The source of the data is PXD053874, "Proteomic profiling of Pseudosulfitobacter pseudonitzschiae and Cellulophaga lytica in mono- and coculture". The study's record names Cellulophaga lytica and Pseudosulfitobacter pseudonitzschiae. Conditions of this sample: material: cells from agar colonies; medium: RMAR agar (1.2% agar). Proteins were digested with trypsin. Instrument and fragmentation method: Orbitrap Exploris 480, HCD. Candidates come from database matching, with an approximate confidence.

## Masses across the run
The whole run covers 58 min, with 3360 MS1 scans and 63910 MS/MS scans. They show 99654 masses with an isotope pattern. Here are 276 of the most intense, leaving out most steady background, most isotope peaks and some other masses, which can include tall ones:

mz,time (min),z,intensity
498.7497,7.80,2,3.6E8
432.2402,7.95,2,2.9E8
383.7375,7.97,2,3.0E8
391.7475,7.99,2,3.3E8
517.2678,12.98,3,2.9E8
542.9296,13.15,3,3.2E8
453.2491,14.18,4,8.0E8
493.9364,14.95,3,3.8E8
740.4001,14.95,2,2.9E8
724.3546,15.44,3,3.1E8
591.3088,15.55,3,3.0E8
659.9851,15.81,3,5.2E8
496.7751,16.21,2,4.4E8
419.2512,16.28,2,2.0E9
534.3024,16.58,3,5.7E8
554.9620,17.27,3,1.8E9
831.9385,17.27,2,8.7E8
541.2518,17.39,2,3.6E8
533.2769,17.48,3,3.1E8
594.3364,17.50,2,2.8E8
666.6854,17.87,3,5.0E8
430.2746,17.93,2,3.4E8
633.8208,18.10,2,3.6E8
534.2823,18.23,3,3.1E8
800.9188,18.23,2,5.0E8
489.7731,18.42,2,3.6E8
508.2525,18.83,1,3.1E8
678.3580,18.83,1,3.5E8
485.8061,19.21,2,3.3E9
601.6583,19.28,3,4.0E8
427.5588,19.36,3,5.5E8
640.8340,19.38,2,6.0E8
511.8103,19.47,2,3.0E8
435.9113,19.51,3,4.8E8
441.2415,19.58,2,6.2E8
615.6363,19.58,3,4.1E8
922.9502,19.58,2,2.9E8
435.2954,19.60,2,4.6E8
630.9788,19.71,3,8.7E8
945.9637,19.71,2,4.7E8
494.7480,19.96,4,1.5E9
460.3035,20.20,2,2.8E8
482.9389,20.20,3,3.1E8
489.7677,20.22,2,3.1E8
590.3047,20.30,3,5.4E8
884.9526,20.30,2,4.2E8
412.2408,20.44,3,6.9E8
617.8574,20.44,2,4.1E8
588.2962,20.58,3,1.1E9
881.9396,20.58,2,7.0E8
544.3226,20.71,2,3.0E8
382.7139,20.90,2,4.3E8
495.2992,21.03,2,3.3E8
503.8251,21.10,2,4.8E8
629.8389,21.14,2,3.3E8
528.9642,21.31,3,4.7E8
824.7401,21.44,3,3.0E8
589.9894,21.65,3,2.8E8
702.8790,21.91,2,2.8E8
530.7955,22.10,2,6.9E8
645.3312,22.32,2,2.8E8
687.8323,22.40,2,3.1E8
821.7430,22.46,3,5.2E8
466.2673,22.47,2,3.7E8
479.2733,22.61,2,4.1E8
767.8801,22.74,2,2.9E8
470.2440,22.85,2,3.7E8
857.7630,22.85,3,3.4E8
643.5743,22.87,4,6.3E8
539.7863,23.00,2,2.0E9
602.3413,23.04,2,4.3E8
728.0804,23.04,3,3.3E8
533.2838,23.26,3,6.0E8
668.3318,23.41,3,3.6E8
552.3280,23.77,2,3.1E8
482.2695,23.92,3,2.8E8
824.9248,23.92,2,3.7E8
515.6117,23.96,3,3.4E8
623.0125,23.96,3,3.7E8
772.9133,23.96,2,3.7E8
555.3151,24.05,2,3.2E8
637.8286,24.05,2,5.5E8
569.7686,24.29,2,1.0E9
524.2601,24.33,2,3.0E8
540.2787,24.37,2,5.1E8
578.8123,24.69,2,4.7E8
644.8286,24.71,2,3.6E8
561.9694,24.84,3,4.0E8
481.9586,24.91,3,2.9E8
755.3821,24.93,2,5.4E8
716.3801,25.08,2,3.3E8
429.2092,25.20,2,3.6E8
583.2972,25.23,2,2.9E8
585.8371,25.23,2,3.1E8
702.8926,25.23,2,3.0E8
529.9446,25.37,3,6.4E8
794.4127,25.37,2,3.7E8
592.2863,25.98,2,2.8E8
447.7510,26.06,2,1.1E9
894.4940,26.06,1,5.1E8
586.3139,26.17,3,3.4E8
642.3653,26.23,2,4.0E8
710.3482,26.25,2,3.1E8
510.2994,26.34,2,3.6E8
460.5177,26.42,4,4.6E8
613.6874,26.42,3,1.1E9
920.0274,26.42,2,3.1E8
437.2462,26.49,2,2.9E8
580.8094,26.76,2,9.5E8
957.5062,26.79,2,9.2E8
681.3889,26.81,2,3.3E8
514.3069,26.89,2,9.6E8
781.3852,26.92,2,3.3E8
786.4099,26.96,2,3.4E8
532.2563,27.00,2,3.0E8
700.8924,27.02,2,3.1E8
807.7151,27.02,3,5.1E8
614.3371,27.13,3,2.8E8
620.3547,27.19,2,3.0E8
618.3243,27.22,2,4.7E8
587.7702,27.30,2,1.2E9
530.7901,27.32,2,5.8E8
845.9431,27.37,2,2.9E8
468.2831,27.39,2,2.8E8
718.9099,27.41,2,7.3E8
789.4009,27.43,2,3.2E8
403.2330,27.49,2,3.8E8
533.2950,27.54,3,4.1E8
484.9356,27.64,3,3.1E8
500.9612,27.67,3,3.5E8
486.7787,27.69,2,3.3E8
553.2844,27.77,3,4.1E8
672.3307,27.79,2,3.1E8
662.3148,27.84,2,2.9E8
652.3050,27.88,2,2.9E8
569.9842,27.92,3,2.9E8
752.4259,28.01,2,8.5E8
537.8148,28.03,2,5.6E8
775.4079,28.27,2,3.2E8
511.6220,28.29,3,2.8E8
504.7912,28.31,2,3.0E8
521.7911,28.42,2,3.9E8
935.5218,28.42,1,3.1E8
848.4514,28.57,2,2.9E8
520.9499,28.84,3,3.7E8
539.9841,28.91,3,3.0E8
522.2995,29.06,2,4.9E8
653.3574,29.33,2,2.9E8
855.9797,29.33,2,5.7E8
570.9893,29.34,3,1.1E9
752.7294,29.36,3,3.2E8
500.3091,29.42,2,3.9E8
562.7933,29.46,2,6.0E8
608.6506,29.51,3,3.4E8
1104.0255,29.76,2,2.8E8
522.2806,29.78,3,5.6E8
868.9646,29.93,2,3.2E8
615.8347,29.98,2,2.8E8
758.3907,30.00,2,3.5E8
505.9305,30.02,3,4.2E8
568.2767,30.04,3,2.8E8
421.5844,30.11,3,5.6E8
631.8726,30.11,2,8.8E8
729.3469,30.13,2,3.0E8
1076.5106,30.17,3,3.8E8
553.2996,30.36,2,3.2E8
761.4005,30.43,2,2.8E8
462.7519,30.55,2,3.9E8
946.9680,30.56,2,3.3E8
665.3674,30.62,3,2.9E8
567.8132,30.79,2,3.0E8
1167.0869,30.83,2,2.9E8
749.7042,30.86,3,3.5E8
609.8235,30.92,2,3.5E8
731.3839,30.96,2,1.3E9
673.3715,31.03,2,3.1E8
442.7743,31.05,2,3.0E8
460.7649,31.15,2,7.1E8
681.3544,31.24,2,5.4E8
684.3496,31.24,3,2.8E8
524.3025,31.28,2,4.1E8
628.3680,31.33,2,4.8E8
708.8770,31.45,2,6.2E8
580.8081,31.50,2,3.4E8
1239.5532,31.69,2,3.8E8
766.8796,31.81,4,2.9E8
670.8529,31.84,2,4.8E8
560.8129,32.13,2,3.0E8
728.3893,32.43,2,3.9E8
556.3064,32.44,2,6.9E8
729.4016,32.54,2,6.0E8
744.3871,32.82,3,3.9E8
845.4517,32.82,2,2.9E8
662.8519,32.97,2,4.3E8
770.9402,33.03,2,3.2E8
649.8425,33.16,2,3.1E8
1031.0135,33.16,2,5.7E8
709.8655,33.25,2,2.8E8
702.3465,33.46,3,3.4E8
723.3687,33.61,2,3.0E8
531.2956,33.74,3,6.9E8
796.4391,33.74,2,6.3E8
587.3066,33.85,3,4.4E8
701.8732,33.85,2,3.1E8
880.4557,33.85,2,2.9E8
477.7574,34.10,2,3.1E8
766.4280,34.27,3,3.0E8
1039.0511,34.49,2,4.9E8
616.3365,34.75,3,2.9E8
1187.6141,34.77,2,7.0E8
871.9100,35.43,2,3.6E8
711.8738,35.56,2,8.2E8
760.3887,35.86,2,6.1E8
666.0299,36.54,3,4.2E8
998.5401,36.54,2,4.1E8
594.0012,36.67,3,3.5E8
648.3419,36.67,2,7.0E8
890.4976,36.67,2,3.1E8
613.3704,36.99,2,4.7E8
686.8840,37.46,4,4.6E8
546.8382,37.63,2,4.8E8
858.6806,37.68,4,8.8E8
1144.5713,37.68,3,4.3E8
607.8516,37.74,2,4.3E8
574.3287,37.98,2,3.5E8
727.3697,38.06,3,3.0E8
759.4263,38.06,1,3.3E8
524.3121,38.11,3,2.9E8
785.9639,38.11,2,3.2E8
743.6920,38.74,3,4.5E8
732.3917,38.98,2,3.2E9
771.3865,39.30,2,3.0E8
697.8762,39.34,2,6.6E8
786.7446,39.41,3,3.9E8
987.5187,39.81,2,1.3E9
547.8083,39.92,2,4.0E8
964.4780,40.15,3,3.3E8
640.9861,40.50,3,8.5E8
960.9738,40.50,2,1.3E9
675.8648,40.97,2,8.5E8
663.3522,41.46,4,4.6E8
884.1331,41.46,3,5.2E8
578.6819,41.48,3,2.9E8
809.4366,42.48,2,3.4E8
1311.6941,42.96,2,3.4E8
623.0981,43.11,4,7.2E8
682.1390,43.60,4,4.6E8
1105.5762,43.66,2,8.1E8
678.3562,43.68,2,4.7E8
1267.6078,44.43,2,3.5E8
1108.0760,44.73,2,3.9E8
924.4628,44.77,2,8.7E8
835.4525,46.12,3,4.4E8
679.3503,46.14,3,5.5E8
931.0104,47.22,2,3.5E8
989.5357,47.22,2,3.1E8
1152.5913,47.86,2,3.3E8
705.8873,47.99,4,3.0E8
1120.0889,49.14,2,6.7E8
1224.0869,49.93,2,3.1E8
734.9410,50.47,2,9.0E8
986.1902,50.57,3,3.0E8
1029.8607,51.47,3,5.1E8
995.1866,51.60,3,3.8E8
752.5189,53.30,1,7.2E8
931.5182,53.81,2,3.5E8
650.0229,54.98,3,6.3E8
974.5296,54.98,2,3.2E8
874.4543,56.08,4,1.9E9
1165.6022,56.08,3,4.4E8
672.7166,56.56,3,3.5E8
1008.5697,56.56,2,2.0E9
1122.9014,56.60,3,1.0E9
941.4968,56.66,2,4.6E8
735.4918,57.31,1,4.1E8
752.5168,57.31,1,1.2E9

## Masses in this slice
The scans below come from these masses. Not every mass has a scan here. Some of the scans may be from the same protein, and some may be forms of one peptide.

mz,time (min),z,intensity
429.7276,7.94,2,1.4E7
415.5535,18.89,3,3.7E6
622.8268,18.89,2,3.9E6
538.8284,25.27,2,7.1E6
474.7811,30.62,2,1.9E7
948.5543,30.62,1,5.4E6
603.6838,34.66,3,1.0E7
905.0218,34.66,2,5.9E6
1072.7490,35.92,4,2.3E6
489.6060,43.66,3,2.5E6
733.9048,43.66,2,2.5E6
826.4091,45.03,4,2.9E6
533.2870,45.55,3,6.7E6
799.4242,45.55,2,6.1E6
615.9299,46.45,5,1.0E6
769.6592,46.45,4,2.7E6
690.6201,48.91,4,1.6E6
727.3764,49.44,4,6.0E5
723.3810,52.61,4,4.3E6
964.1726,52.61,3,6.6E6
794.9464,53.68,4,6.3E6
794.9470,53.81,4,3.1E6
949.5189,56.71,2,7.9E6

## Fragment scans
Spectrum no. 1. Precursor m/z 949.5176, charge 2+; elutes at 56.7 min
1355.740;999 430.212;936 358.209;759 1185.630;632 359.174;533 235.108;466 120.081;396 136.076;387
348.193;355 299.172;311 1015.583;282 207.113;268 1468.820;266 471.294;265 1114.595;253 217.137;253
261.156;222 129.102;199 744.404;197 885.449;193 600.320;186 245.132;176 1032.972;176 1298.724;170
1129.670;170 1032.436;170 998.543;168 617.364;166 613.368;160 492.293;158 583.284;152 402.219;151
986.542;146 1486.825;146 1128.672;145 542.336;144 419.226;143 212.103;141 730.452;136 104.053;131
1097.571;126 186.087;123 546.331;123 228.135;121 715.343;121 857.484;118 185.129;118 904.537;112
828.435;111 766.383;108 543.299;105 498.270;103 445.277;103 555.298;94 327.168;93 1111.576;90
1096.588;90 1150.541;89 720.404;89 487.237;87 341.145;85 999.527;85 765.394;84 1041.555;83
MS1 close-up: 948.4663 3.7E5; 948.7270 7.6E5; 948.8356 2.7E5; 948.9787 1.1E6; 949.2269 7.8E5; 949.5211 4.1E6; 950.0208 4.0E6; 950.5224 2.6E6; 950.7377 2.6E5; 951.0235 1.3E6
ID: MINAIGIAQEIMAALPNK
How sure: secure
Source protein: Peptidase T (pepT, F0RG00)
Assignments: 104.053 Imm-M | 129.102 y1-H2O+ | 185.129 int. AI | 186.087 int. NA | 212.103 int. PN | 217.137 a2+ | 228.135 int. IN | 245.132 b2+ | 261.156 y2+ | 299.172 int. INA | 358.209 y3+ | 359.174 b3+ | 402.219 a4+ | 430.212 b4+ | 471.294 y4+ | 542.336 y5+ | 543.299 b5+ | 600.320 b6+ | 613.368 y6+ | 744.404 y7+ | 857.484 y8+ | 986.542 y9+ | 1041.555 b10+ | 1096.588 y10-H2O+ | 1097.571 y10-NH3+ | 1114.595 y10+ | 1185.630 y11+ | 1298.724 y12+ | 1355.740 y13+ | 1468.820 y14+

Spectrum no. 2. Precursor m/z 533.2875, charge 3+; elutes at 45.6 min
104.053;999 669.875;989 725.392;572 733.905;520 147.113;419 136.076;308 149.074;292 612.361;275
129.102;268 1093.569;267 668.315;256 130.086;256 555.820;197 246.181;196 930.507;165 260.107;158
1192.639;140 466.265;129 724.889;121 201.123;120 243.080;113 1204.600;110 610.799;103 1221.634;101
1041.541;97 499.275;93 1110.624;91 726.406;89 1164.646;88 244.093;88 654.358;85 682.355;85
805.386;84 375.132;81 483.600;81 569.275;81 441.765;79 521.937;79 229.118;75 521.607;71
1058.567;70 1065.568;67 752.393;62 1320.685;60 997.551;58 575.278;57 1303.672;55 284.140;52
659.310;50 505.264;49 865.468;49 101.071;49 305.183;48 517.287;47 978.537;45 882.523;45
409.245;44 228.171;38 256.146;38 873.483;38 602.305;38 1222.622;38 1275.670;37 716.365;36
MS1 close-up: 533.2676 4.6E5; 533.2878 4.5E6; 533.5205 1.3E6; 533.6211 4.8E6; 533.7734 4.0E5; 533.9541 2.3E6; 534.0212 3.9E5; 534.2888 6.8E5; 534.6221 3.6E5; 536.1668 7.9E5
ID: MQDILDRFLGYVK
How sure: secure
Source protein: Peptidase T (pepT, F0RG00)
Assignments: 101.071 Imm-Q | 104.053 Imm-M | 129.102 y1-H2O+ | 130.086 y1-NH3+ | 136.076 Imm-Y | 147.113 y1+ | 201.123 int. DI-CO | 228.171 y2-H2O+ | 229.118 int. DI | 243.080 b2-NH3+ | 244.093 int. QD | 246.181 y2+ | 260.107 b2+ | 375.132 b3+ | 409.245 y3+ | 441.765 y7++ | 466.265 y4+ | 499.275 y8++ | 555.820 y9++ | 612.361 y10++ | 669.875 y11++ | 725.392 y12-NH3++ | 733.905 y12++ | 882.523 y7+ | 997.551 y8+ | 1110.624 y9+

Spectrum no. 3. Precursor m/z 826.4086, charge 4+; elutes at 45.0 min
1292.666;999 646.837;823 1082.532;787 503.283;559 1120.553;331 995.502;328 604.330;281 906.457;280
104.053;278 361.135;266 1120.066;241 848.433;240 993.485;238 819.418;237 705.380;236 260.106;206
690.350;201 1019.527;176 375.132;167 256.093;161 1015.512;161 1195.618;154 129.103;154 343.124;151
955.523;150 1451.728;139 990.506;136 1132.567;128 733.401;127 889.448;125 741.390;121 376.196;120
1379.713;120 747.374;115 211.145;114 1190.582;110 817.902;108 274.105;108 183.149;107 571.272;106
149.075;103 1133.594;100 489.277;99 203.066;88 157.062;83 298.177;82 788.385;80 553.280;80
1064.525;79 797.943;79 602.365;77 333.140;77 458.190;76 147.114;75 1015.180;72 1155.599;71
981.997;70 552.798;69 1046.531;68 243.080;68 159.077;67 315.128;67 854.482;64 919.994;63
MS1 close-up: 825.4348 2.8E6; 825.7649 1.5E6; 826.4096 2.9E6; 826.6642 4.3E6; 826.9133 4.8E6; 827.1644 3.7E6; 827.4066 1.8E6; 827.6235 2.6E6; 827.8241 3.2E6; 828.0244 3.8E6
Compared with scan 2, the neutral mass is about 1704.76 Da heavier. Shared peaks include scan 2's b2+, b3+ and y1+.
ID: MQDILDRFLGYVKIDTQSDASSNTTPSTAK
How sure: probable
Source protein: Peptidase T (pepT, F0RG00)
Assignments: 104.053 Imm-M | 129.103 y1-H2O+ | 147.114 y1+ | 243.080 b2-NH3+ | 256.093 int. SDA-H2O | 260.106 b2+ | 274.105 int. SDA | 361.135 int. SDAS | 375.132 b3+ | 503.283 y5+ | 604.330 y6+ | 705.380 y7+ | 819.418 y8+ | 906.457 y9+ | 993.485 y10+ | 1015.180 y28+++ | 1015.512 y28+++ 13C | 1046.531 y11-H2O+ | 1064.525 y11+ | 1120.066 b19++ | 1132.567 b9+ | 1190.582 b21-NH3++ | 1451.728 b12+

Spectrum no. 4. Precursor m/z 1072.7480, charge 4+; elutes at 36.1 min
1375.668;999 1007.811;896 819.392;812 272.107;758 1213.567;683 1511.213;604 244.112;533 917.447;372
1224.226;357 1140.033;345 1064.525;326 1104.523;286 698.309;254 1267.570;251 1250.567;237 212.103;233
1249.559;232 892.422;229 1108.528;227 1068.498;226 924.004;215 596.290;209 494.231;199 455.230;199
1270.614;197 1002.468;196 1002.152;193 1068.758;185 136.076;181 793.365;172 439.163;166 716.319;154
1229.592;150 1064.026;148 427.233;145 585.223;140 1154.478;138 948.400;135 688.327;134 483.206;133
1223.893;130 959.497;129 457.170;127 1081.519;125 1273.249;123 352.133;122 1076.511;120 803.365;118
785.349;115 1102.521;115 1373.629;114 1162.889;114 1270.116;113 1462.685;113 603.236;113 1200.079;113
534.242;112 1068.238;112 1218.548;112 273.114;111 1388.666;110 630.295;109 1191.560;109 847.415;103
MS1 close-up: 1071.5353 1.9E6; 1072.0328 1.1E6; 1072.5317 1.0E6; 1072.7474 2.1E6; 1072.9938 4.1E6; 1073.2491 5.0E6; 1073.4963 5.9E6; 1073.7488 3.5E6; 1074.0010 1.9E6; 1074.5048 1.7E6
ID: GGTDGSQLSYMGLPC[+71.0371]PNIFAGGHNFHGKYEYVPVESMEK
How sure: probable
Source protein: Peptidase T (pepT, F0RG00)
Assignments: 136.076 Imm-Y | 212.103 int. PN | 244.112 int. PC[+71.0371]-CO | 272.107 int. PC[+71.0371] | 352.133 int. YMG | 457.170 b6-H2O+ | 483.206 int. PC[+71.0371]PN | 494.231 y4+ | 585.223 b7-H2O+ | 596.290 int. PC[+71.0371]PNI | 603.236 b7+ | 688.327 a8+ | 698.309 b8-H2O+ | 716.319 b8+ | 785.349 b9-H2O+ | 803.365 b9+ | 819.392 y7+ | 917.447 y24+++ | 948.400 b10-H2O+ | 1007.811 y26+++ | 1064.525 y28+++ | 1068.238 precursor-H2O++++ | 1068.498 precursor-NH3++++ | 1068.758 precursor-NH3++++ 13C | 1081.519 y9+ | 1104.523 y19++ | 1140.033 y20++ | 1154.478 b12+ | 1191.560 y31+++ | 1213.567 y21++ | 1249.559 b13-H2O+ | 1250.567 b13-NH3+ | 1267.570 b13+ | 1270.116 y22++ | 1270.614 y22++ 13C | 1373.629 y11+ | 1375.668 y24++ | 1462.685 y25++ | 1511.213 y26++

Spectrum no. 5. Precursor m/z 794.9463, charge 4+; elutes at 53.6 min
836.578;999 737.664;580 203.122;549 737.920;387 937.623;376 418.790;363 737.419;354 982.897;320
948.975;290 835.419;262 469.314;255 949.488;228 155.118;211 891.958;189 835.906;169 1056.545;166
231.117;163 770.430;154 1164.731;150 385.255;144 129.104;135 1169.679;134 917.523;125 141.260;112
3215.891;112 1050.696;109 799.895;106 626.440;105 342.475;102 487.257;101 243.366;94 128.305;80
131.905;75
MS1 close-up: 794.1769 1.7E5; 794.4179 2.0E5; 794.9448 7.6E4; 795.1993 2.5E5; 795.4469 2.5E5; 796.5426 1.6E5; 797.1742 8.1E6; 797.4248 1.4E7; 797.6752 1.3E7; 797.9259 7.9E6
ID: VMPVYHIVETAKEAMEALNITPIIKPIR
How sure: probable
Source protein: Peptidase T (pepT, F0RG00)
Assignments: 203.122 a2+ | 231.117 b2+ | 385.255 y3+ | 418.790 y7++ | 469.314 y8++ | 626.440 y5+ | 737.419 y26++++ | 737.664 y26++++ 13C | 737.920 y26++++ 13C2 | 836.578 y7+ | 917.523 y24+++ | 937.623 y8+ | 982.897 y26+++ | 1050.696 y9+ | 1164.731 y10+

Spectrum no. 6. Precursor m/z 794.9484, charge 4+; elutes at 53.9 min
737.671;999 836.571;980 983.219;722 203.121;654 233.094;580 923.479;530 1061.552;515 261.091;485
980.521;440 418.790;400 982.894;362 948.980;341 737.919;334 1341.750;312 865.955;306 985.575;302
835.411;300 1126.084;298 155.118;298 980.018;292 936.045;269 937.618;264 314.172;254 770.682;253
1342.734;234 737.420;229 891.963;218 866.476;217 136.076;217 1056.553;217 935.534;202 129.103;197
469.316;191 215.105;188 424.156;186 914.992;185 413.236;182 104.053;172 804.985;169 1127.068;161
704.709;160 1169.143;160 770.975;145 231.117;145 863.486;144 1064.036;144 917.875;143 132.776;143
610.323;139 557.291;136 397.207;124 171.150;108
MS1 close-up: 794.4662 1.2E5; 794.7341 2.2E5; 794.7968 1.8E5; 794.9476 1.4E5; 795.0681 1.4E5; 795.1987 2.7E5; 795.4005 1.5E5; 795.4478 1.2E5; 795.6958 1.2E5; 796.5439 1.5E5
Same precursor as scan 5 and at about the same time. The peaks in common include that scan's b2+, y7+, y7++, y8+, y8++, y26+++ and y26++++.
ID: VMPVYHIVETAKEAMEALNITPIIKPIR
How sure: uncertain
Source protein: Peptidase T (pepT, F0RG00), if the peptide is right
Assignments: 104.053 Imm-M | 136.076 Imm-Y | 203.121 a2+ | 231.117 b2+ | 314.172 int. EAL | 418.790 y7++ | 469.316 y8++ | 737.420 y26++++ | 804.985 y14++ | 836.571 y7+ | 937.618 y8+ | 982.894 y26+++ | 1064.036 b19++

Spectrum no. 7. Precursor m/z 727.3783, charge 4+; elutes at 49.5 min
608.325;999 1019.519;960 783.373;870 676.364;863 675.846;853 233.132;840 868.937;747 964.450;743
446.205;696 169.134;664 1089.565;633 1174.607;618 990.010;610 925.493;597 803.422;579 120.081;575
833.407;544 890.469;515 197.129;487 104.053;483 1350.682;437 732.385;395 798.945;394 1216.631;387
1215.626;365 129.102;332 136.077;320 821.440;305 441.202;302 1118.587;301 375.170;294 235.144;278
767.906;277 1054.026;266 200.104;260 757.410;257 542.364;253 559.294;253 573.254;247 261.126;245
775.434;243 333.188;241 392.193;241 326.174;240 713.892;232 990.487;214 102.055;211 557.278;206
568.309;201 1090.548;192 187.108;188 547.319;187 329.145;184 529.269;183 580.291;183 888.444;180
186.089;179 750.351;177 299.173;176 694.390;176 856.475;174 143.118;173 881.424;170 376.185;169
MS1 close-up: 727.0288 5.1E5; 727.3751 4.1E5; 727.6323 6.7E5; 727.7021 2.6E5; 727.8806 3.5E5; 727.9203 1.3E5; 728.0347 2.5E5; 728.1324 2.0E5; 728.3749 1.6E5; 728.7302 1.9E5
ID: M(ox)INAIGIAQEIMAALPNKEVPEHTSGR
How sure: secure
Source protein: Peptidase T (pepT, F0RG00)
Assignments: 102.055 Imm-E | 104.053 Imm-M | 186.089 int. NA | 197.129 b2-CH4SO+ | 200.104 int. AQ | 233.132 a2+ | 261.126 b2+ | 299.173 int. INA | 326.174 int. EVP | 329.145 int. AQE | 375.170 b3+ | 392.193 y7++ | 446.205 b4+ | 557.278 y5+ | 559.294 b5+ | 568.309 int. PNKEV | 675.846 y12++ | 732.385 y13++ | 767.906 y14++ | 783.373 y7+ | 803.422 y15++ | 868.937 y16++ | 925.493 y17++ | 990.010 y18++ | 1054.026 y19++ | 1089.565 y20++ | 1174.607 y22++ | 1350.682 y12+

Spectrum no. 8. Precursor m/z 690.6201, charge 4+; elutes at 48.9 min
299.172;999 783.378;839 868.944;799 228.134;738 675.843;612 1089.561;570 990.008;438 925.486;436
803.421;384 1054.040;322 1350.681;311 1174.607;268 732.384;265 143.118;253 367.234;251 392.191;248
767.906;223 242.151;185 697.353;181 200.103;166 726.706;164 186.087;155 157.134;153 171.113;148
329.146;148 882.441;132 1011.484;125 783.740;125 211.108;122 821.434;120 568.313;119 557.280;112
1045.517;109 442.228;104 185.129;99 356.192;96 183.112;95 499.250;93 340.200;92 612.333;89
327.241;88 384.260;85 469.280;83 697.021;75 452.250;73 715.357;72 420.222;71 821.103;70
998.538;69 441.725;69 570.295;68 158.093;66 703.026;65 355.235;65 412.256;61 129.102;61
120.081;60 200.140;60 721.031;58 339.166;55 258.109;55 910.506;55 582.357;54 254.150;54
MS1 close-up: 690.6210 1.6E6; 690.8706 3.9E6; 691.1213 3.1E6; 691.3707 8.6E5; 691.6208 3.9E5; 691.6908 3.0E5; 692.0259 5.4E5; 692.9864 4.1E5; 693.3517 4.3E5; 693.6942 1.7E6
Compared with scan 7, the neutral mass is about 147.03 Da lighter. Shared peaks include that scan's y14++, y15++, y16++, y17++, y18++, y19++, y20++ and y22++. Moved by the same mass: scan 7's b3+ to 228.134 (b2+ here), b4+ to 299.172 (b3+ here), b5+ to 412.256 (b4+ here).
ID: INAIGIAQEIMAALPNKEVPEHTSGR
How sure: secure
Source protein: Peptidase T (pepT, F0RG00)
Assignments: 143.118 int. IG-CO | 157.134 int. AI-CO | 158.093 y1-NH3+ | 171.113 int. IG | 185.129 int. AI | 186.087 int. NA | 200.103 int. AQ | 200.140 a2+ | 211.108 b2-NH3+ | 228.134 b2+ | 242.151 int. AIG | 258.109 int. QE | 299.172 b3+ | 329.146 int. AQE | 340.200 int. PNK | 355.235 int. AIGI | 356.192 int. NAIG | 384.260 a4+ | 392.191 y7++ | 412.256 b4+ | 420.222 y4+ | 441.725 y8++ | 442.228 int. IAQE | 452.250 b5-NH3+ | 469.280 b5+ | 557.280 y5+ | 568.313 int. PNKEV | 570.295 y10++ | 582.357 b6+ | 675.843 y12++ | 703.026 y19+++ | 726.706 y20+++ | 732.384 y13++ | 767.906 y14++ | 783.378 y7+ | 803.421 y15++ | 821.103 y23+++ | 821.434 y23+++ 13C | 868.944 y16++ | 882.441 y8+ | 910.506 b9+ | 925.486 y17++ | 990.008 y18++ | 1011.484 y9+ | 1045.517 y19-NH3++ | 1054.040 y19++ | 1089.561 y20++ | 1174.607 y22++ | 1350.681 y12+

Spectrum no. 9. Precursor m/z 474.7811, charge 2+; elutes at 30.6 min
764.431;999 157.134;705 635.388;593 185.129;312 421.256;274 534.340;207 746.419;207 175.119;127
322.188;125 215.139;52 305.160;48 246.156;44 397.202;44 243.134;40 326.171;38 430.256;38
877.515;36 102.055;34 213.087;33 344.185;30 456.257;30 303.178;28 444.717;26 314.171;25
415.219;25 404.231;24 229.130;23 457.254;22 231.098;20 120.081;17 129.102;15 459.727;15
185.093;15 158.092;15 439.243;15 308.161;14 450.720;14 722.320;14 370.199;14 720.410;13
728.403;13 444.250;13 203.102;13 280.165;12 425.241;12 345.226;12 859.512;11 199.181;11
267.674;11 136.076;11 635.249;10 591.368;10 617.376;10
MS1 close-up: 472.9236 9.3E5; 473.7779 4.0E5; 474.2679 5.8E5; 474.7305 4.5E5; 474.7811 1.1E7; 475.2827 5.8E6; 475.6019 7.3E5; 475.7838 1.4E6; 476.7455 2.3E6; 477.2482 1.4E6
ID: ALETIVFR
How sure: secure
Source protein: Peptidase T (pepT, F0RG00)
Assignments: 102.055 Imm-E | 120.081 Imm-F | 157.134 a2+ | 158.092 y1-NH3+ | 175.119 y1+ | 185.129 b2+ | 203.102 int. ET-CO | 213.087 int. ET-H2O | 215.139 int. TI | 231.098 int. ET | 243.134 int. LE | 267.674 y4++ | 305.160 y2-NH3+ | 314.171 b3+ | 322.188 y2+ | 326.171 int. LET-H2O | 344.185 int. LET | 404.231 y3-NH3+ | 415.219 b4+ | 421.256 y3+ | 430.256 y7-H2O++ | 534.340 y4+ | 617.376 y5-H2O+ | 635.388 y5+ | 746.419 y6-H2O+ | 764.431 y6+ | 859.512 y7-H2O+ | 877.515 y7+

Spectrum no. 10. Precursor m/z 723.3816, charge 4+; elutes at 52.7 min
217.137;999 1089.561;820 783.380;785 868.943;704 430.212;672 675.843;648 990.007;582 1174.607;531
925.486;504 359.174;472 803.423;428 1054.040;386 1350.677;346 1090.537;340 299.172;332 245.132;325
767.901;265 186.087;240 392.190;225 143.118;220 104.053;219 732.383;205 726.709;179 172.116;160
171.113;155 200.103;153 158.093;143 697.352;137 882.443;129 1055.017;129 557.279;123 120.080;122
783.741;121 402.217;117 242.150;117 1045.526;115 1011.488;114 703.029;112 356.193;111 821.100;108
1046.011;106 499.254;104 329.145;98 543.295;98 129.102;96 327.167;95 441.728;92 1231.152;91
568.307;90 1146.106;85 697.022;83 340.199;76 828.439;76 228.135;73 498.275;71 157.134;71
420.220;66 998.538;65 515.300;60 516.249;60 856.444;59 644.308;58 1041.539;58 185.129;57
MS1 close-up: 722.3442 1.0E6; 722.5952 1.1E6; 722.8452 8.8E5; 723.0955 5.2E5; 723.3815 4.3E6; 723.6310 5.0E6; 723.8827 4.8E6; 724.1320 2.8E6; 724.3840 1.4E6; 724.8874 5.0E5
Relative to scan 7, this peptide measures about 15.99 Da lighter. The peaks in common include scan 7's y14++, y15++, y16++, y17++, y18++, y19++, y20++ and y22++. Shifted by that mass: scan 7's b2+ to 245.132, b3+ to 359.174, b4+ to 430.212, b5+ to 543.295.
ID: MINAIGIAQEIMAALPNKEVPEHTSGR
How sure: secure
Source protein: Peptidase T (pepT, F0RG00)
Assignments: 104.053 Imm-M | 143.118 int. IG-CO | 157.134 int. AI-CO | 158.093 y1-NH3+ | 171.113 int. IG | 185.129 int. AI | 186.087 int. NA | 200.103 int. AQ | 217.137 a2+ | 228.135 int. IN | 242.150 int. AIG | 245.132 b2+ | 299.172 int. INA | 329.145 int. AQE | 340.199 int. PNK | 356.193 int. NAIG | 359.174 b3+ | 392.190 y7++ | 402.217 a4+ | 420.220 y4+ | 430.212 b4+ | 441.728 y8++ | 515.300 a5+ | 543.295 b5+ | 557.279 y5+ | 568.307 int. PNKEV | 675.843 y12++ | 703.029 y19+++ | 726.709 y20+++ | 732.383 y13++ | 767.901 y14++ | 783.380 y7+ | 803.423 y15++ | 821.100 y23+++ | 868.943 y16++ | 882.443 y8+ | 925.486 y17++ | 990.007 y18++ | 1011.488 y9+ | 1041.539 b10+ | 1045.526 y19-NH3++ | 1054.040 y19++ | 1089.561 y20++ | 1146.106 y21++ | 1174.607 y22++ | 1231.152 y23++ | 1350.677 y12+

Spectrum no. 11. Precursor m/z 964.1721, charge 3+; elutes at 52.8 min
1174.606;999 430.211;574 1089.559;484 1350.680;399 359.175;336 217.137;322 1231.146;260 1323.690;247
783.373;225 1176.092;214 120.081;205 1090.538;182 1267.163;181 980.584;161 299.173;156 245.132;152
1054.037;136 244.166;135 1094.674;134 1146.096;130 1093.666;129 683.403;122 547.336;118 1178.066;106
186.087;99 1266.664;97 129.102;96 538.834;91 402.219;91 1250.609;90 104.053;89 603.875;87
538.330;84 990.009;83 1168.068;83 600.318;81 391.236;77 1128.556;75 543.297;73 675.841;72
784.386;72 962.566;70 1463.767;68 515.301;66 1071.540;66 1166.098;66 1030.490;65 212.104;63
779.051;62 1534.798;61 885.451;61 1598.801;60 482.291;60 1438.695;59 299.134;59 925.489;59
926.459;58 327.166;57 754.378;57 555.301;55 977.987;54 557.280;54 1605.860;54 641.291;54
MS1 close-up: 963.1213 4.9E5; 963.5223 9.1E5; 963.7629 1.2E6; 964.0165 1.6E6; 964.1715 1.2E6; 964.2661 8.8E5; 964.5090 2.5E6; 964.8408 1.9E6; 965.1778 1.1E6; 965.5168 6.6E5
The same neutral mass as scan 10, in a different charge state and at about the same time. Shared peaks include that scan's y12++, y17++, y18++, y19++, y20++, y21++, y22++ and y23++.
ID: MINAIGIAQEIMAALPNKEVPEHTSGR
How sure: secure
Source protein: Peptidase T (pepT, F0RG00)
Assignments: 104.053 Imm-M | 186.087 int. NA | 212.104 int. PN | 217.137 a2+ | 245.132 b2+ | 299.173 int. INA | 359.175 b3+ | 402.219 a4+ | 430.211 b4+ | 515.301 a5+ | 543.297 b5+ | 557.280 y5+ | 600.318 b6+ | 675.841 y12++ | 783.373 y7+ | 925.489 y17++ | 990.009 y18++ | 1054.037 y19++ | 1089.559 y20++ | 1146.096 y21++ | 1166.098 y22-NH3++ | 1174.606 y22++ | 1231.146 y23++ | 1266.664 y24++ | 1267.163 y24++ 13C | 1323.690 y25++ | 1350.680 y12+ | 1463.767 y13+ | 1534.798 y14+

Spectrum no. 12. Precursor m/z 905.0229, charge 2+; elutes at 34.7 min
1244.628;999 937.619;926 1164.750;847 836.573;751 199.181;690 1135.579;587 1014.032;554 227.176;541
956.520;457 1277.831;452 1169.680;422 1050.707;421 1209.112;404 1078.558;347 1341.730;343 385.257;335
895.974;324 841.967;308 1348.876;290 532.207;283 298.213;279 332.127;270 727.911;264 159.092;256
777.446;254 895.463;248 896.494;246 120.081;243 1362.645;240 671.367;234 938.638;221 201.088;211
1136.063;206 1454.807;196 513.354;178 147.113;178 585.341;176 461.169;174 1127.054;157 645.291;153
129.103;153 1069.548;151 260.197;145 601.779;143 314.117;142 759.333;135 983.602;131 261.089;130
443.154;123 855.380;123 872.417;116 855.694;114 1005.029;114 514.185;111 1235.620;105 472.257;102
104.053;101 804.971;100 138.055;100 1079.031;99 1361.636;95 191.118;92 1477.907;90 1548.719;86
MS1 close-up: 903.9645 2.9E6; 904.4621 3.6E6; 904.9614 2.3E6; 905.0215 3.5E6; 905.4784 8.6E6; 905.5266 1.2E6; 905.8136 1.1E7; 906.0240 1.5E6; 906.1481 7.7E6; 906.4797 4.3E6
Compared with scan 5, this peptide measures about 1367.72 Da lighter. Shared peaks include that scan's y3+, y7+, y8+, y9+ and y10+.
ID: EAMEALNITPIIKPIR
How sure: secure
Source protein: Peptidase T (pepT, F0RG00)
Assignments: 104.053 Imm-M | 201.088 b2+ | 314.117 b3-H2O+ | 332.127 b3+ | 385.257 y3+ | 443.154 b4-H2O+ | 461.169 b4+ | 513.354 y4+ | 532.207 b5+ | 645.291 b6+ | 759.333 b7+ | 804.971 y14++ | 836.573 y7+ | 855.380 b8-NH3+ | 872.417 b8+ | 896.494 precursor-NH3++ | 937.619 y8+ | 1050.707 y9+ | 1164.750 y10+ | 1277.831 y11+ | 1348.876 y12+ | 1477.907 y13+
Likely interfering peptide: LIAFNEDTQEVIGDWGPRPSKLTK [z=3] - 147.113 y1+ | 227.176 b2+ | 298.213 b3+ | 983.602 y9+ | 1169.680 y10+ | 1341.730 y12+ | 1454.807 y13+

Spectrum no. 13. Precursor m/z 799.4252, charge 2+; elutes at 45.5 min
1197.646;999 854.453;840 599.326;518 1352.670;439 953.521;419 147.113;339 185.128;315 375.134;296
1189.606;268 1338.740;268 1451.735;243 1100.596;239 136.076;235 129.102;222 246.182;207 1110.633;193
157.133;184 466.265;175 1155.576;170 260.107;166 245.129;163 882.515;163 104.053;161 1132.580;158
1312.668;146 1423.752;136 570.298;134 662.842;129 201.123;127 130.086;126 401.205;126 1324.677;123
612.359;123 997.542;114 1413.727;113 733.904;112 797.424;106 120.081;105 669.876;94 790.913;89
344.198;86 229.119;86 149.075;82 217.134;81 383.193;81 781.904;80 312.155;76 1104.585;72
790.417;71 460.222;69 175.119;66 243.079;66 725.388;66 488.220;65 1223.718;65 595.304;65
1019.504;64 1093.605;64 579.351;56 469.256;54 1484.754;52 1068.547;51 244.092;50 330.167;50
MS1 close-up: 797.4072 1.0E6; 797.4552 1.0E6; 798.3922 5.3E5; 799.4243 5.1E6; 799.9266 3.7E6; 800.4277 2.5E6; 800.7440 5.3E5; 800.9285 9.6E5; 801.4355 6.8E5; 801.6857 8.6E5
The same neutral mass as scan 2, in a different charge state and at about the same time. The peaks in common include that scan's y2+, y4+, y7+, y8+, y9+, y10++, y11++ and y12++.
ID: MQDILDRFLGYVK
How sure: secure
Source protein: Peptidase T (pepT, F0RG00)
Assignments: 104.053 Imm-M | 120.081 Imm-F | 129.102 y1-H2O+ | 130.086 y1-NH3+ | 136.076 Imm-Y | 147.113 y1+ | 201.123 int. DI-CO | 229.119 int. DI | 243.079 b2-NH3+ | 244.092 int. QD | 246.182 y2+ | 260.107 b2+ | 375.134 b3+ | 460.222 a4+ | 466.265 y4+ | 488.220 b4+ | 579.351 y5+ | 595.304 b10++ | 612.359 y10++ | 669.876 y11++ | 725.388 y12-NH3++ | 733.904 y12++ | 790.417 precursor-H2O++ | 790.913 precursor-NH3++ | 882.515 y7+ | 997.542 y8+ | 1019.504 b8+ | 1093.605 y9-NH3+ | 1104.585 a9+ | 1110.633 y9+ | 1132.580 b9+ | 1189.606 b10+ | 1223.718 y10+ | 1324.677 a11+ | 1338.740 y11+ | 1352.670 b11+ | 1423.752 a12+ | 1451.735 b12+

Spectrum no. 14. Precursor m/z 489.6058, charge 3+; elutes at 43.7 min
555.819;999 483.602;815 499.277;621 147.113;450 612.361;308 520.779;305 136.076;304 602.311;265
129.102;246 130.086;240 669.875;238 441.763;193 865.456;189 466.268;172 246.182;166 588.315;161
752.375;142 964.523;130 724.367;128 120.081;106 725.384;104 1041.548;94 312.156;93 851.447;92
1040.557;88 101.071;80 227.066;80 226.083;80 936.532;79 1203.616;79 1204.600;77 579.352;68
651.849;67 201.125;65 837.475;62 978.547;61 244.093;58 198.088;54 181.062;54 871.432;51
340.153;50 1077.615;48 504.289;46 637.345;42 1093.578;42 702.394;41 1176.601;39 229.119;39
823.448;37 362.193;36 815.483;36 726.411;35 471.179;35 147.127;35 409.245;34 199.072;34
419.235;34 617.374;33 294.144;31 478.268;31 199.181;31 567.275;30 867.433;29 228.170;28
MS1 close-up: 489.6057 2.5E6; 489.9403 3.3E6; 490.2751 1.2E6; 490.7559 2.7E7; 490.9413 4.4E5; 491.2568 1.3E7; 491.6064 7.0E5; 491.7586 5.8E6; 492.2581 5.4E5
Compared with scan 13, the neutral mass is about 131.04 Da lighter. The peaks in common include that scan's y1+, y2+, y4+, y5+, y10++ and y11++. Shifted by that mass: that scan's b3+ to 244.093 (b2+ here).
ID: QDILDRFLGYVK
How sure: secure
Source protein: Peptidase T (pepT, F0RG00)
Assignments: 101.071 a1+ | 120.081 Imm-F | 129.102 y1-H2O+ | 130.086 y1-NH3+ | 136.076 Imm-Y | 147.113 y1+ | 201.125 int. DI-CO | 226.083 b2-H2O+ | 227.066 b2-NH3+ | 228.170 y2-H2O+ | 229.119 int. DI | 244.093 b2+ | 246.182 y2+ | 340.153 b3-NH3+ | 362.193 b6-H2O++ | 409.245 y3+ | 441.763 y7++ | 466.268 y4+ | 483.602 precursor-H2O+++ | 499.277 y8++ | 520.779 b9-H2O++ | 555.819 y9++ | 567.275 b5-H2O+ | 579.352 y5+ | 602.311 b10-H2O++ | 612.361 y10++ | 651.849 b11-H2O++ | 669.875 y11++ | 724.367 b6-NH3+ | 871.432 b7-NH3+ | 1040.557 b9-H2O+ | 1203.616 b10-H2O+ | 1204.600 b10-NH3+

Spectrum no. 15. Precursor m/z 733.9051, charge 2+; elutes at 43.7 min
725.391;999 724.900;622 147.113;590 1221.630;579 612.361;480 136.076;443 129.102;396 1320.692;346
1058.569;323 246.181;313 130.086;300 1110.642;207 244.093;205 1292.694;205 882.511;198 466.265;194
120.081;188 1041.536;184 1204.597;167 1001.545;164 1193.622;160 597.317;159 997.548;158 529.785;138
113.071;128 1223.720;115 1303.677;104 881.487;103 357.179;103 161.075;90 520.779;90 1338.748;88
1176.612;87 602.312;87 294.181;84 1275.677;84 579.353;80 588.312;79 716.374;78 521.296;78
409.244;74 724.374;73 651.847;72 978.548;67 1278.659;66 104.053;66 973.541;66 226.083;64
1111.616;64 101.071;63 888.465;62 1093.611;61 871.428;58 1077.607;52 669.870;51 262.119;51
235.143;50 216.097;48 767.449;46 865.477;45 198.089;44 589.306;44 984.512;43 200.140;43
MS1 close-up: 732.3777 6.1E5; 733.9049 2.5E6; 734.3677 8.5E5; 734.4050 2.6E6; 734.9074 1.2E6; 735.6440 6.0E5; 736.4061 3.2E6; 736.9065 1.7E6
The same neutral mass as scan 14, in a different charge state and at about the same time. Recurring here: scan 14's b2+, y1+, y2+, y3+, y4+, y5+, y10++ and y11++.
ID: QDILDRFLGYVK
How sure: secure
Source protein: Peptidase T (pepT, F0RG00)
Assignments: 101.071 a1+ | 120.081 Imm-F | 129.102 y1-H2O+ | 130.086 y1-NH3+ | 136.076 Imm-Y | 147.113 y1+ | 216.097 a2+ | 226.083 b2-H2O+ | 244.093 b2+ | 246.181 y2+ | 357.179 b3+ | 409.244 y3+ | 466.265 y4+ | 520.779 b9-H2O++ | 529.785 b9++ | 579.353 y5+ | 602.312 b10-H2O++ | 612.361 y10++ | 651.847 b11-H2O++ | 669.870 y11++ | 724.374 b6-NH3+ | 724.900 precursor-H2O++ | 725.391 precursor-NH3++ | 865.477 y7-NH3+ | 871.428 b7-NH3+ | 882.511 y7+ | 888.465 b7+ | 973.541 a8+ | 984.512 b8-NH3+ | 997.548 y8+ | 1001.545 b8+ | 1041.536 b9-NH3+ | 1058.569 b9+ | 1093.611 y9-NH3+ | 1110.642 y9+ | 1204.597 b10-NH3+ | 1221.630 b10+ | 1223.720 y10+ | 1292.694 a11+ | 1303.677 b11-NH3+ | 1320.692 b11+ | 1338.748 y11+

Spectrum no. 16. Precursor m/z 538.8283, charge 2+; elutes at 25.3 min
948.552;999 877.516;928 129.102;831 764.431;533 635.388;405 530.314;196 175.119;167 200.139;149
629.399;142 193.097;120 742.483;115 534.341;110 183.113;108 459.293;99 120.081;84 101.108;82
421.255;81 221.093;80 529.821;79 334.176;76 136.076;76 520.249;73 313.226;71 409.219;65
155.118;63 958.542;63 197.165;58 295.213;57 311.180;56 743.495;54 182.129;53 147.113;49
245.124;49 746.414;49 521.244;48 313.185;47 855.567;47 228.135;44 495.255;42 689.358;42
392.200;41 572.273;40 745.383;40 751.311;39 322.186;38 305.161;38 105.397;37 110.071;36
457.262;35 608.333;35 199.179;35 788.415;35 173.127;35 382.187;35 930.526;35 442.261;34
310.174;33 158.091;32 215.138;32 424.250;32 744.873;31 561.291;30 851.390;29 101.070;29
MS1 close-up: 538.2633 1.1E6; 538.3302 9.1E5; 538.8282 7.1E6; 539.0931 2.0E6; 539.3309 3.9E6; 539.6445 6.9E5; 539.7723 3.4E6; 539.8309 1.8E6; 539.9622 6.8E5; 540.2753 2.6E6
Relative to scan 9, this peptide measures about 128.09 Da heavier. The peaks in common include that scan's y1+, y2+, y3+, y4+, y5+, y6+ and y7+. Shifted by that mass: scan 9's b2+ to 313.226 (b3+ here).
ID: KALETIVFR
How sure: secure
Source protein: Peptidase T (pepT, F0RG00)
Assignments: 101.108 a1+ | 120.081 Imm-F | 158.091 y1-NH3+ | 175.119 y1+ | 182.129 b2-H2O+ | 183.113 b2-NH3+ | 200.139 b2+ | 215.138 int. TI | 295.213 b3-H2O+ | 305.161 y2-NH3+ | 313.226 b3+ | 322.186 y2+ | 421.255 y3+ | 529.821 precursor-H2O++ | 530.314 precursor-NH3++ | 534.341 y4+ | 635.388 y5+ | 746.414 y6-H2O+ | 764.431 y6+ | 877.516 y7+ | 948.552 y8+

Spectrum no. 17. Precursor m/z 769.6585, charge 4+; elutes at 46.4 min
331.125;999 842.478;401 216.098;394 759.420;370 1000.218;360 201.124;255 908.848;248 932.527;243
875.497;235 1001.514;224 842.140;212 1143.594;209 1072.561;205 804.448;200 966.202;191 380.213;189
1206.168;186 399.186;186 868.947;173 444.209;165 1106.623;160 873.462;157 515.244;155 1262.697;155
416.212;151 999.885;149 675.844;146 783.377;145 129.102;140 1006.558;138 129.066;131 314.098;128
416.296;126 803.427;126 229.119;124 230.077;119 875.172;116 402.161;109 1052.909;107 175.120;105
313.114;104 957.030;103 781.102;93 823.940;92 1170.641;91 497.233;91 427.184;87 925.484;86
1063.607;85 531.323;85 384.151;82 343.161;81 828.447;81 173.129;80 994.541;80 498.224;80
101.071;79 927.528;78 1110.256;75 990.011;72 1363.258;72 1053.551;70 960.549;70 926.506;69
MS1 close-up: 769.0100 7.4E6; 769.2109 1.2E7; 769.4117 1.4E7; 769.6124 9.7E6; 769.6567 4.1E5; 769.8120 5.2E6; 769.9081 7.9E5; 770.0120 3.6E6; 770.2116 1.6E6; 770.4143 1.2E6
Relative to scan 10, this peptide measures about 185.11 Da heavier. Recurring here: that scan's y7+, y12++, y15++, y16++, y17++ and y18++.
ID: GKMINAIGIAQEIMAALPNKEVPEHTSGR
How sure: probable
Source protein: Peptidase T (pepT, F0RG00)
Assignments: 101.071 Imm-Q | 175.120 y1+ | 675.844 y12++ | 783.377 y7+ | 803.427 y15++ | 868.947 y16++ | 925.484 y17++ | 990.011 y18++

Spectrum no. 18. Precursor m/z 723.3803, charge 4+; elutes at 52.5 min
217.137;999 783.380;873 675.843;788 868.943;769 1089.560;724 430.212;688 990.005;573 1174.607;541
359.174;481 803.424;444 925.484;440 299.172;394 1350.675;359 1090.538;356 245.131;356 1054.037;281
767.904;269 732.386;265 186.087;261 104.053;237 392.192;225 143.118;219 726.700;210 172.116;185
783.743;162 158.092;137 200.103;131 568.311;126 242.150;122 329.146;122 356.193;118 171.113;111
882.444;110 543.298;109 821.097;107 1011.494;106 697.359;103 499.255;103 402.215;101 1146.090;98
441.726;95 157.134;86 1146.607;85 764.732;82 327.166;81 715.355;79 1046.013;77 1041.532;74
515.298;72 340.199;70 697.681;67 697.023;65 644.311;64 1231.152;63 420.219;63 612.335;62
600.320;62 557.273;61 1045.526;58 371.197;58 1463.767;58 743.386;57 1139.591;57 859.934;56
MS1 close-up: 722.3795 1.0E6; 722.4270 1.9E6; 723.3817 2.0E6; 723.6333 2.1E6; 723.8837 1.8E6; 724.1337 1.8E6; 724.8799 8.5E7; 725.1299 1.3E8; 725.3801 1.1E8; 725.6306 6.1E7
The same neutral mass as scan 11, in a different charge state and at about the same time. Recurring here: that scan's y13+, y17++, y18++, y19++, y20++, y21++, y22++ and y23++.
ID: MINAIGIAQEIMAALPNKEVPEHTSGR
How sure: secure
Source protein: Peptidase T (pepT, F0RG00)
Assignments: 104.053 Imm-M | 143.118 int. IG-CO | 158.092 y1-NH3+ | 171.113 int. IG | 186.087 int. NA | 200.103 int. AQ | 217.137 a2+ | 242.150 int. AIG | 245.131 b2+ | 299.172 int. INA | 329.146 int. AQE | 340.199 int. PNK | 356.193 int. NAIG | 359.174 b3+ | 392.192 y7++ | 402.215 y4-H2O+ | 420.219 y4+ | 430.212 b4+ | 441.726 y8++ | 515.298 a5+ | 543.298 b5+ | 557.273 y5+ | 568.311 int. PNKEV | 600.320 b6+ | 675.843 y12++ | 726.700 y20+++ | 732.386 y13++ | 767.904 y14++ | 783.380 y7+ | 803.424 y15++ | 821.097 y23+++ | 859.934 y16-H2O++ | 868.943 y16++ | 882.444 y8+ | 925.484 y17++ | 990.005 y18++ | 1011.494 y9+ | 1041.532 b10+ | 1045.526 y19-NH3++ | 1054.037 y19++ | 1089.560 y20++ | 1139.591 y10+ | 1146.090 y21++ | 1174.607 y22++ | 1231.152 y23++ | 1350.675 y12+ | 1463.767 y13+

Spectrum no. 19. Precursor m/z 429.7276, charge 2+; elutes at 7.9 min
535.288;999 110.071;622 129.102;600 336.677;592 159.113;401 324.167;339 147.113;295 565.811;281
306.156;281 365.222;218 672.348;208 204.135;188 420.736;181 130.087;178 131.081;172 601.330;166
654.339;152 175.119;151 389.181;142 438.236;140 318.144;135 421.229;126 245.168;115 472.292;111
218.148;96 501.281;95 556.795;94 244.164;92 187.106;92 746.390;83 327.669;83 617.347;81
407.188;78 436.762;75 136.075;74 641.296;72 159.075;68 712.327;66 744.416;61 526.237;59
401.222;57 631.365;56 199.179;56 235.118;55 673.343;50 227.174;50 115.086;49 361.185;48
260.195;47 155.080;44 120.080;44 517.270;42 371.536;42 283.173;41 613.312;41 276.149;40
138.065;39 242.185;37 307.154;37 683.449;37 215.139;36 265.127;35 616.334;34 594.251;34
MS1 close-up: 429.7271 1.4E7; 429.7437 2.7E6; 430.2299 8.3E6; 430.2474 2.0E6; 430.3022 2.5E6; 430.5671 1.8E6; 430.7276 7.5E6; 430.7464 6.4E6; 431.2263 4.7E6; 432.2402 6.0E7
ID: SVHPGYAK
How sure: secure
Source protein: Peptidase T (pepT, F0RG00)
Assignments: 110.071 Imm-H | 129.102 y1-H2O+ | 130.087 y1-NH3+ | 136.075 Imm-Y | 147.113 y1+ | 155.080 int. PG | 159.113 a2+ | 187.106 b2+ | 218.148 y2+ | 235.118 int. HP | 306.156 b3-H2O+ | 318.144 int. PGY | 324.167 b3+ | 336.677 y6++ | 389.181 int. PGYA | 438.236 y4+ | 535.288 y5+ | 613.312 a6+ | 641.296 b6+ | 672.348 y6+

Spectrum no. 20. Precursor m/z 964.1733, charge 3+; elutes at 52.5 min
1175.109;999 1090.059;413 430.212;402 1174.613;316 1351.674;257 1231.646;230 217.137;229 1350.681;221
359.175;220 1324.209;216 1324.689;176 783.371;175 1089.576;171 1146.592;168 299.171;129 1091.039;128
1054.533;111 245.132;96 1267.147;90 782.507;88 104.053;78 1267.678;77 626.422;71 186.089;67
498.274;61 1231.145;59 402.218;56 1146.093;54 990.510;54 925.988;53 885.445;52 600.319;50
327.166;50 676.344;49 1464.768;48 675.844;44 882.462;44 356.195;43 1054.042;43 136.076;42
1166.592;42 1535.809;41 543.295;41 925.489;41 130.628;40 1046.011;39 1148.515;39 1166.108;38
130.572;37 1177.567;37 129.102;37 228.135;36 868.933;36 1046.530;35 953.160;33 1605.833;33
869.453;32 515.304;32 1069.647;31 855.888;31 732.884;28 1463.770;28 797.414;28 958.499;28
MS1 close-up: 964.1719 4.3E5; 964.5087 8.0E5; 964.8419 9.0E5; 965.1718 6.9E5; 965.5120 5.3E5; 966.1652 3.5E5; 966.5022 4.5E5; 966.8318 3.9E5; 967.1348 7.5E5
The same neutral mass as scan 10, at another charge and at about the same time. The peaks in common include scan 10's y12+, y12++, y16++, y17++, y19++, y21++, y22++ and y23++.
ID: MINAIGIAQEIMAALPNKEVPEHTSGR
How sure: probable
Source protein: Peptidase T (pepT, F0RG00)
Assignments: 104.053 Imm-M | 217.137 a2+ | 245.132 b2+ | 299.171 int. INA | 356.195 int. NAIG | 359.175 b3+ | 402.218 a4+ | 430.212 b4+ | 515.304 a5+ | 543.295 b5+ | 600.319 b6+ | 675.844 y12++ | 676.344 y12++ 13C | 783.371 y7+ | 868.933 y16++ | 925.489 y17++ | 925.988 y17++ 13C | 958.499 precursor-NH3+++ | 1054.042 y19++ | 1146.093 y21++ | 1166.108 y22-NH3++ | 1174.613 y22++ | 1231.145 y23++ | 1350.681 y12+ | 1351.674 y12+ 13C | 1463.770 y13+ | 1464.768 y13+ 13C | 1605.833 y15+

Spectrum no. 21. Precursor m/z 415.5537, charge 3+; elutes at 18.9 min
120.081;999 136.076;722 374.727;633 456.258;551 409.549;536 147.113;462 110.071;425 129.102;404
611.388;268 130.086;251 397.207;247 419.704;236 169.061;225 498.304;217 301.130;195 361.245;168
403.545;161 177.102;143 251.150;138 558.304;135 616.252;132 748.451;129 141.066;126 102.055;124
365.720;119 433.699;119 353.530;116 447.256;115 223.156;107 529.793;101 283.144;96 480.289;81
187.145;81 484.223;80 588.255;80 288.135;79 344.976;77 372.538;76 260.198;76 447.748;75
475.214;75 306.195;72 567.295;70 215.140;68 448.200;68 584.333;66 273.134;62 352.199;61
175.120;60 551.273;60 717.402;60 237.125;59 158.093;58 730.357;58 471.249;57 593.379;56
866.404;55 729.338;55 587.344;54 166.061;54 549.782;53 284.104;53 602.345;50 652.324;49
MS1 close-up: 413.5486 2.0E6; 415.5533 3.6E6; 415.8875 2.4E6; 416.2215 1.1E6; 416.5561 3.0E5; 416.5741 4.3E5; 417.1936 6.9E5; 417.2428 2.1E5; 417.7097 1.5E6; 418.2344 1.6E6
ID: EGFYHIHTIK
How sure: secure
Source protein: Peptidase T (pepT, F0RG00)
Assignments: 102.055 a1+ | 110.071 Imm-H | 120.081 Imm-F | 129.102 y1-H2O+ | 130.086 y1-NH3+ | 136.076 Imm-Y | 147.113 y1+ | 169.061 b2-H2O+ | 187.145 int. TI-CO | 215.140 int. TI | 223.156 int. HI-CO | 251.150 int. HI | 260.198 y2+ | 273.134 int. YH-CO | 301.130 int. YH | 306.195 y5++ | 352.199 int. IHT | 353.530 y8+++ | 361.245 y3+ | 365.720 y6-H2O++ | 372.538 y9+++ | 374.727 y6++ | 409.549 precursor-H2O+++ | 433.699 b7-H2O++ | 447.256 y7-H2O++ | 447.748 y7-NH3++ | 448.200 int. FYH | 456.258 y7++ | 480.289 y4-H2O+ | 484.223 b8-H2O++ | 498.304 y4+ | 529.793 y8++ | 551.273 int. YHIH | 558.304 y9++ | 593.379 y5-H2O+ | 611.388 y5+ | 616.252 b5-H2O+ | 729.338 b6-H2O+ | 748.451 y6+

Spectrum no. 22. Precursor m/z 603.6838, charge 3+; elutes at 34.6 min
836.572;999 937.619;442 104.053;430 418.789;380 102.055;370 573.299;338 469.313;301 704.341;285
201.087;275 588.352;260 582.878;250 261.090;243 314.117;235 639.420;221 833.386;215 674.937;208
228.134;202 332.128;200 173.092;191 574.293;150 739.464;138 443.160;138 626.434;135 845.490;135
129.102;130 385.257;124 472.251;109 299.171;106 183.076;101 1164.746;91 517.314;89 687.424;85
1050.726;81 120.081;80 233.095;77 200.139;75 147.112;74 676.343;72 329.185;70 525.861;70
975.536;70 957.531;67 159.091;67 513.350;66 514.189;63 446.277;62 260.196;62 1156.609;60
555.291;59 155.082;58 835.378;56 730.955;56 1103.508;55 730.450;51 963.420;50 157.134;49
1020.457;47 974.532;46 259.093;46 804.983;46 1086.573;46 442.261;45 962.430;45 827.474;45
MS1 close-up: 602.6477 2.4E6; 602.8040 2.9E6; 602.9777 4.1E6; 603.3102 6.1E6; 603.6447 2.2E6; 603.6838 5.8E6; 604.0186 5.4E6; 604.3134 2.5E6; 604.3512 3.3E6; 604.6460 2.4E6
Same neutral mass as scan 12, in a different charge state and at about the same time. Shared peaks include scan 12's b2+, b3+, y3+, y4+, y7+, y8+, y10+ and y14++.
ID: EAMEALNITPIIKPIR
How sure: secure
Source protein: Peptidase T (pepT, F0RG00)
Assignments: 102.055 a1+ | 104.053 Imm-M | 173.092 a2+ | 183.076 b2-H2O+ | 200.139 int. LN-CO | 201.087 b2+ | 228.134 int. LN | 233.095 int. ME-CO | 261.090 int. ME | 299.171 int. ALN | 314.117 b3-H2O+ | 329.185 int. NIT | 332.128 b3+ | 385.257 y3+ | 418.789 y7++ | 443.160 b4-H2O+ | 469.313 y8++ | 513.350 y4+ | 525.861 y9++ | 582.878 y10++ | 626.434 y5+ | 639.420 y11++ | 674.937 y12++ | 730.450 y13-H2O++ | 730.955 y13-H2O++ 13C | 739.464 y13++ | 804.983 y14++ | 836.572 y7+ | 937.619 y8+ | 1164.746 y10+

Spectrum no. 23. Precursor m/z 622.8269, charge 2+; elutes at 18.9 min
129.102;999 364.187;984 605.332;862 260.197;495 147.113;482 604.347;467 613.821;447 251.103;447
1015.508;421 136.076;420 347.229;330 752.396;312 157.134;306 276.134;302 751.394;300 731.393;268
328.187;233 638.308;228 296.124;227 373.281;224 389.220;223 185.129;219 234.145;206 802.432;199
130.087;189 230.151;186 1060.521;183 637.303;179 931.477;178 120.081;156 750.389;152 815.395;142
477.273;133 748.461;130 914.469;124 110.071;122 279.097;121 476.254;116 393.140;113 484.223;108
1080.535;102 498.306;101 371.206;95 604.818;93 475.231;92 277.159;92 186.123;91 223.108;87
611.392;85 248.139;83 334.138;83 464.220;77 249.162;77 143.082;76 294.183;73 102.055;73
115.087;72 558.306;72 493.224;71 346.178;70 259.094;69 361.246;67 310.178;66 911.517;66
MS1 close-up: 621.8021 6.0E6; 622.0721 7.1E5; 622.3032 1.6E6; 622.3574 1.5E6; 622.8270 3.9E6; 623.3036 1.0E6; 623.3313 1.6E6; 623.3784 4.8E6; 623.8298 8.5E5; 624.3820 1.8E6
Same neutral mass as scan 21, at another charge and at about the same time. Shared peaks include scan 21's y1+, y2+, y3+, y4+, y5+, y6+ and y9++.
ID: EGFYHIHTIK
How sure: secure
Source protein: Peptidase T (pepT, F0RG00)
Assignments: 102.055 a1+ | 110.071 Imm-H | 120.081 Imm-F | 129.102 y1-H2O+ | 130.087 y1-NH3+ | 136.076 Imm-Y | 147.113 y1+ | 260.197 y2+ | 334.138 b3+ | 361.246 y3+ | 484.223 b8-H2O++ | 493.224 b8++ | 498.306 y4+ | 558.306 y9++ | 611.392 y5+ | 613.821 precursor-H2O++ | 748.461 y6+ | 911.517 y7+ | 1080.535 b9-H2O+

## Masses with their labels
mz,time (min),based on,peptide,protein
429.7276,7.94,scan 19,SVHPGYAK,pepT
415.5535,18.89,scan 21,EGFYHIHTIK,pepT
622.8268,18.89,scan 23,EGFYHIHTIK,pepT
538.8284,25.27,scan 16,KALETIVFR,pepT
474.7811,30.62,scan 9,ALETIVFR,pepT
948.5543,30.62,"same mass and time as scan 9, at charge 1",ALETIVFR,pepT
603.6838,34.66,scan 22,EAMEALNITPIIKPIR,pepT
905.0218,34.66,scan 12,EAMEALNITPIIKPIR,pepT
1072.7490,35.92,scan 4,GGTDGSQLSYMGLPC[+71.0371]PNIFAGGHNFHGKYEYVPVESMEK,pepT
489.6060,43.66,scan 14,QDILDRFLGYVK,pepT
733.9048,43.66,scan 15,QDILDRFLGYVK,pepT
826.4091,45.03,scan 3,MQDILDRFLGYVKIDTQSDASSNTTPSTAK,pepT
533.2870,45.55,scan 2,MQDILDRFLGYVK,pepT
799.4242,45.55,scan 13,MQDILDRFLGYVK,pepT
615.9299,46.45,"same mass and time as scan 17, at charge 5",GKMINAIGIAQEIMAALPNKEVPEHTSGR,pepT
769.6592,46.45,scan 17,GKMINAIGIAQEIMAALPNKEVPEHTSGR,pepT
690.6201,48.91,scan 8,INAIGIAQEIMAALPNKEVPEHTSGR,pepT
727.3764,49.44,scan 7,M(ox)INAIGIAQEIMAALPNKEVPEHTSGR,pepT
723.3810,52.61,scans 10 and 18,MINAIGIAQEIMAALPNKEVPEHTSGR,pepT
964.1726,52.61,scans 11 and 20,MINAIGIAQEIMAALPNKEVPEHTSGR,pepT
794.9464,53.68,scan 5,VMPVYHIVETAKEAMEALNITPIIKPIR,pepT
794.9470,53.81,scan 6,VMPVYHIVETAKEAMEALNITPIIKPIR (uncertain),"pepT, if the peptide is right"
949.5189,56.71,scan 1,MINAIGIAQEIMAALPNK,pepT

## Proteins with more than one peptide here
- Scans 1, 2, 3, 4, 5, 7, 8, 9, 10, 11, 12, 13, 14, 15, 16, 17, 18, 19, 20, 21, 22 and 23: 14 peptides of Peptidase T (pepT, F0RG00). These scans cover residues 1-30, 223-269, 294-302 and 326-392 of its 407 residues. Scan 6 may belong here too.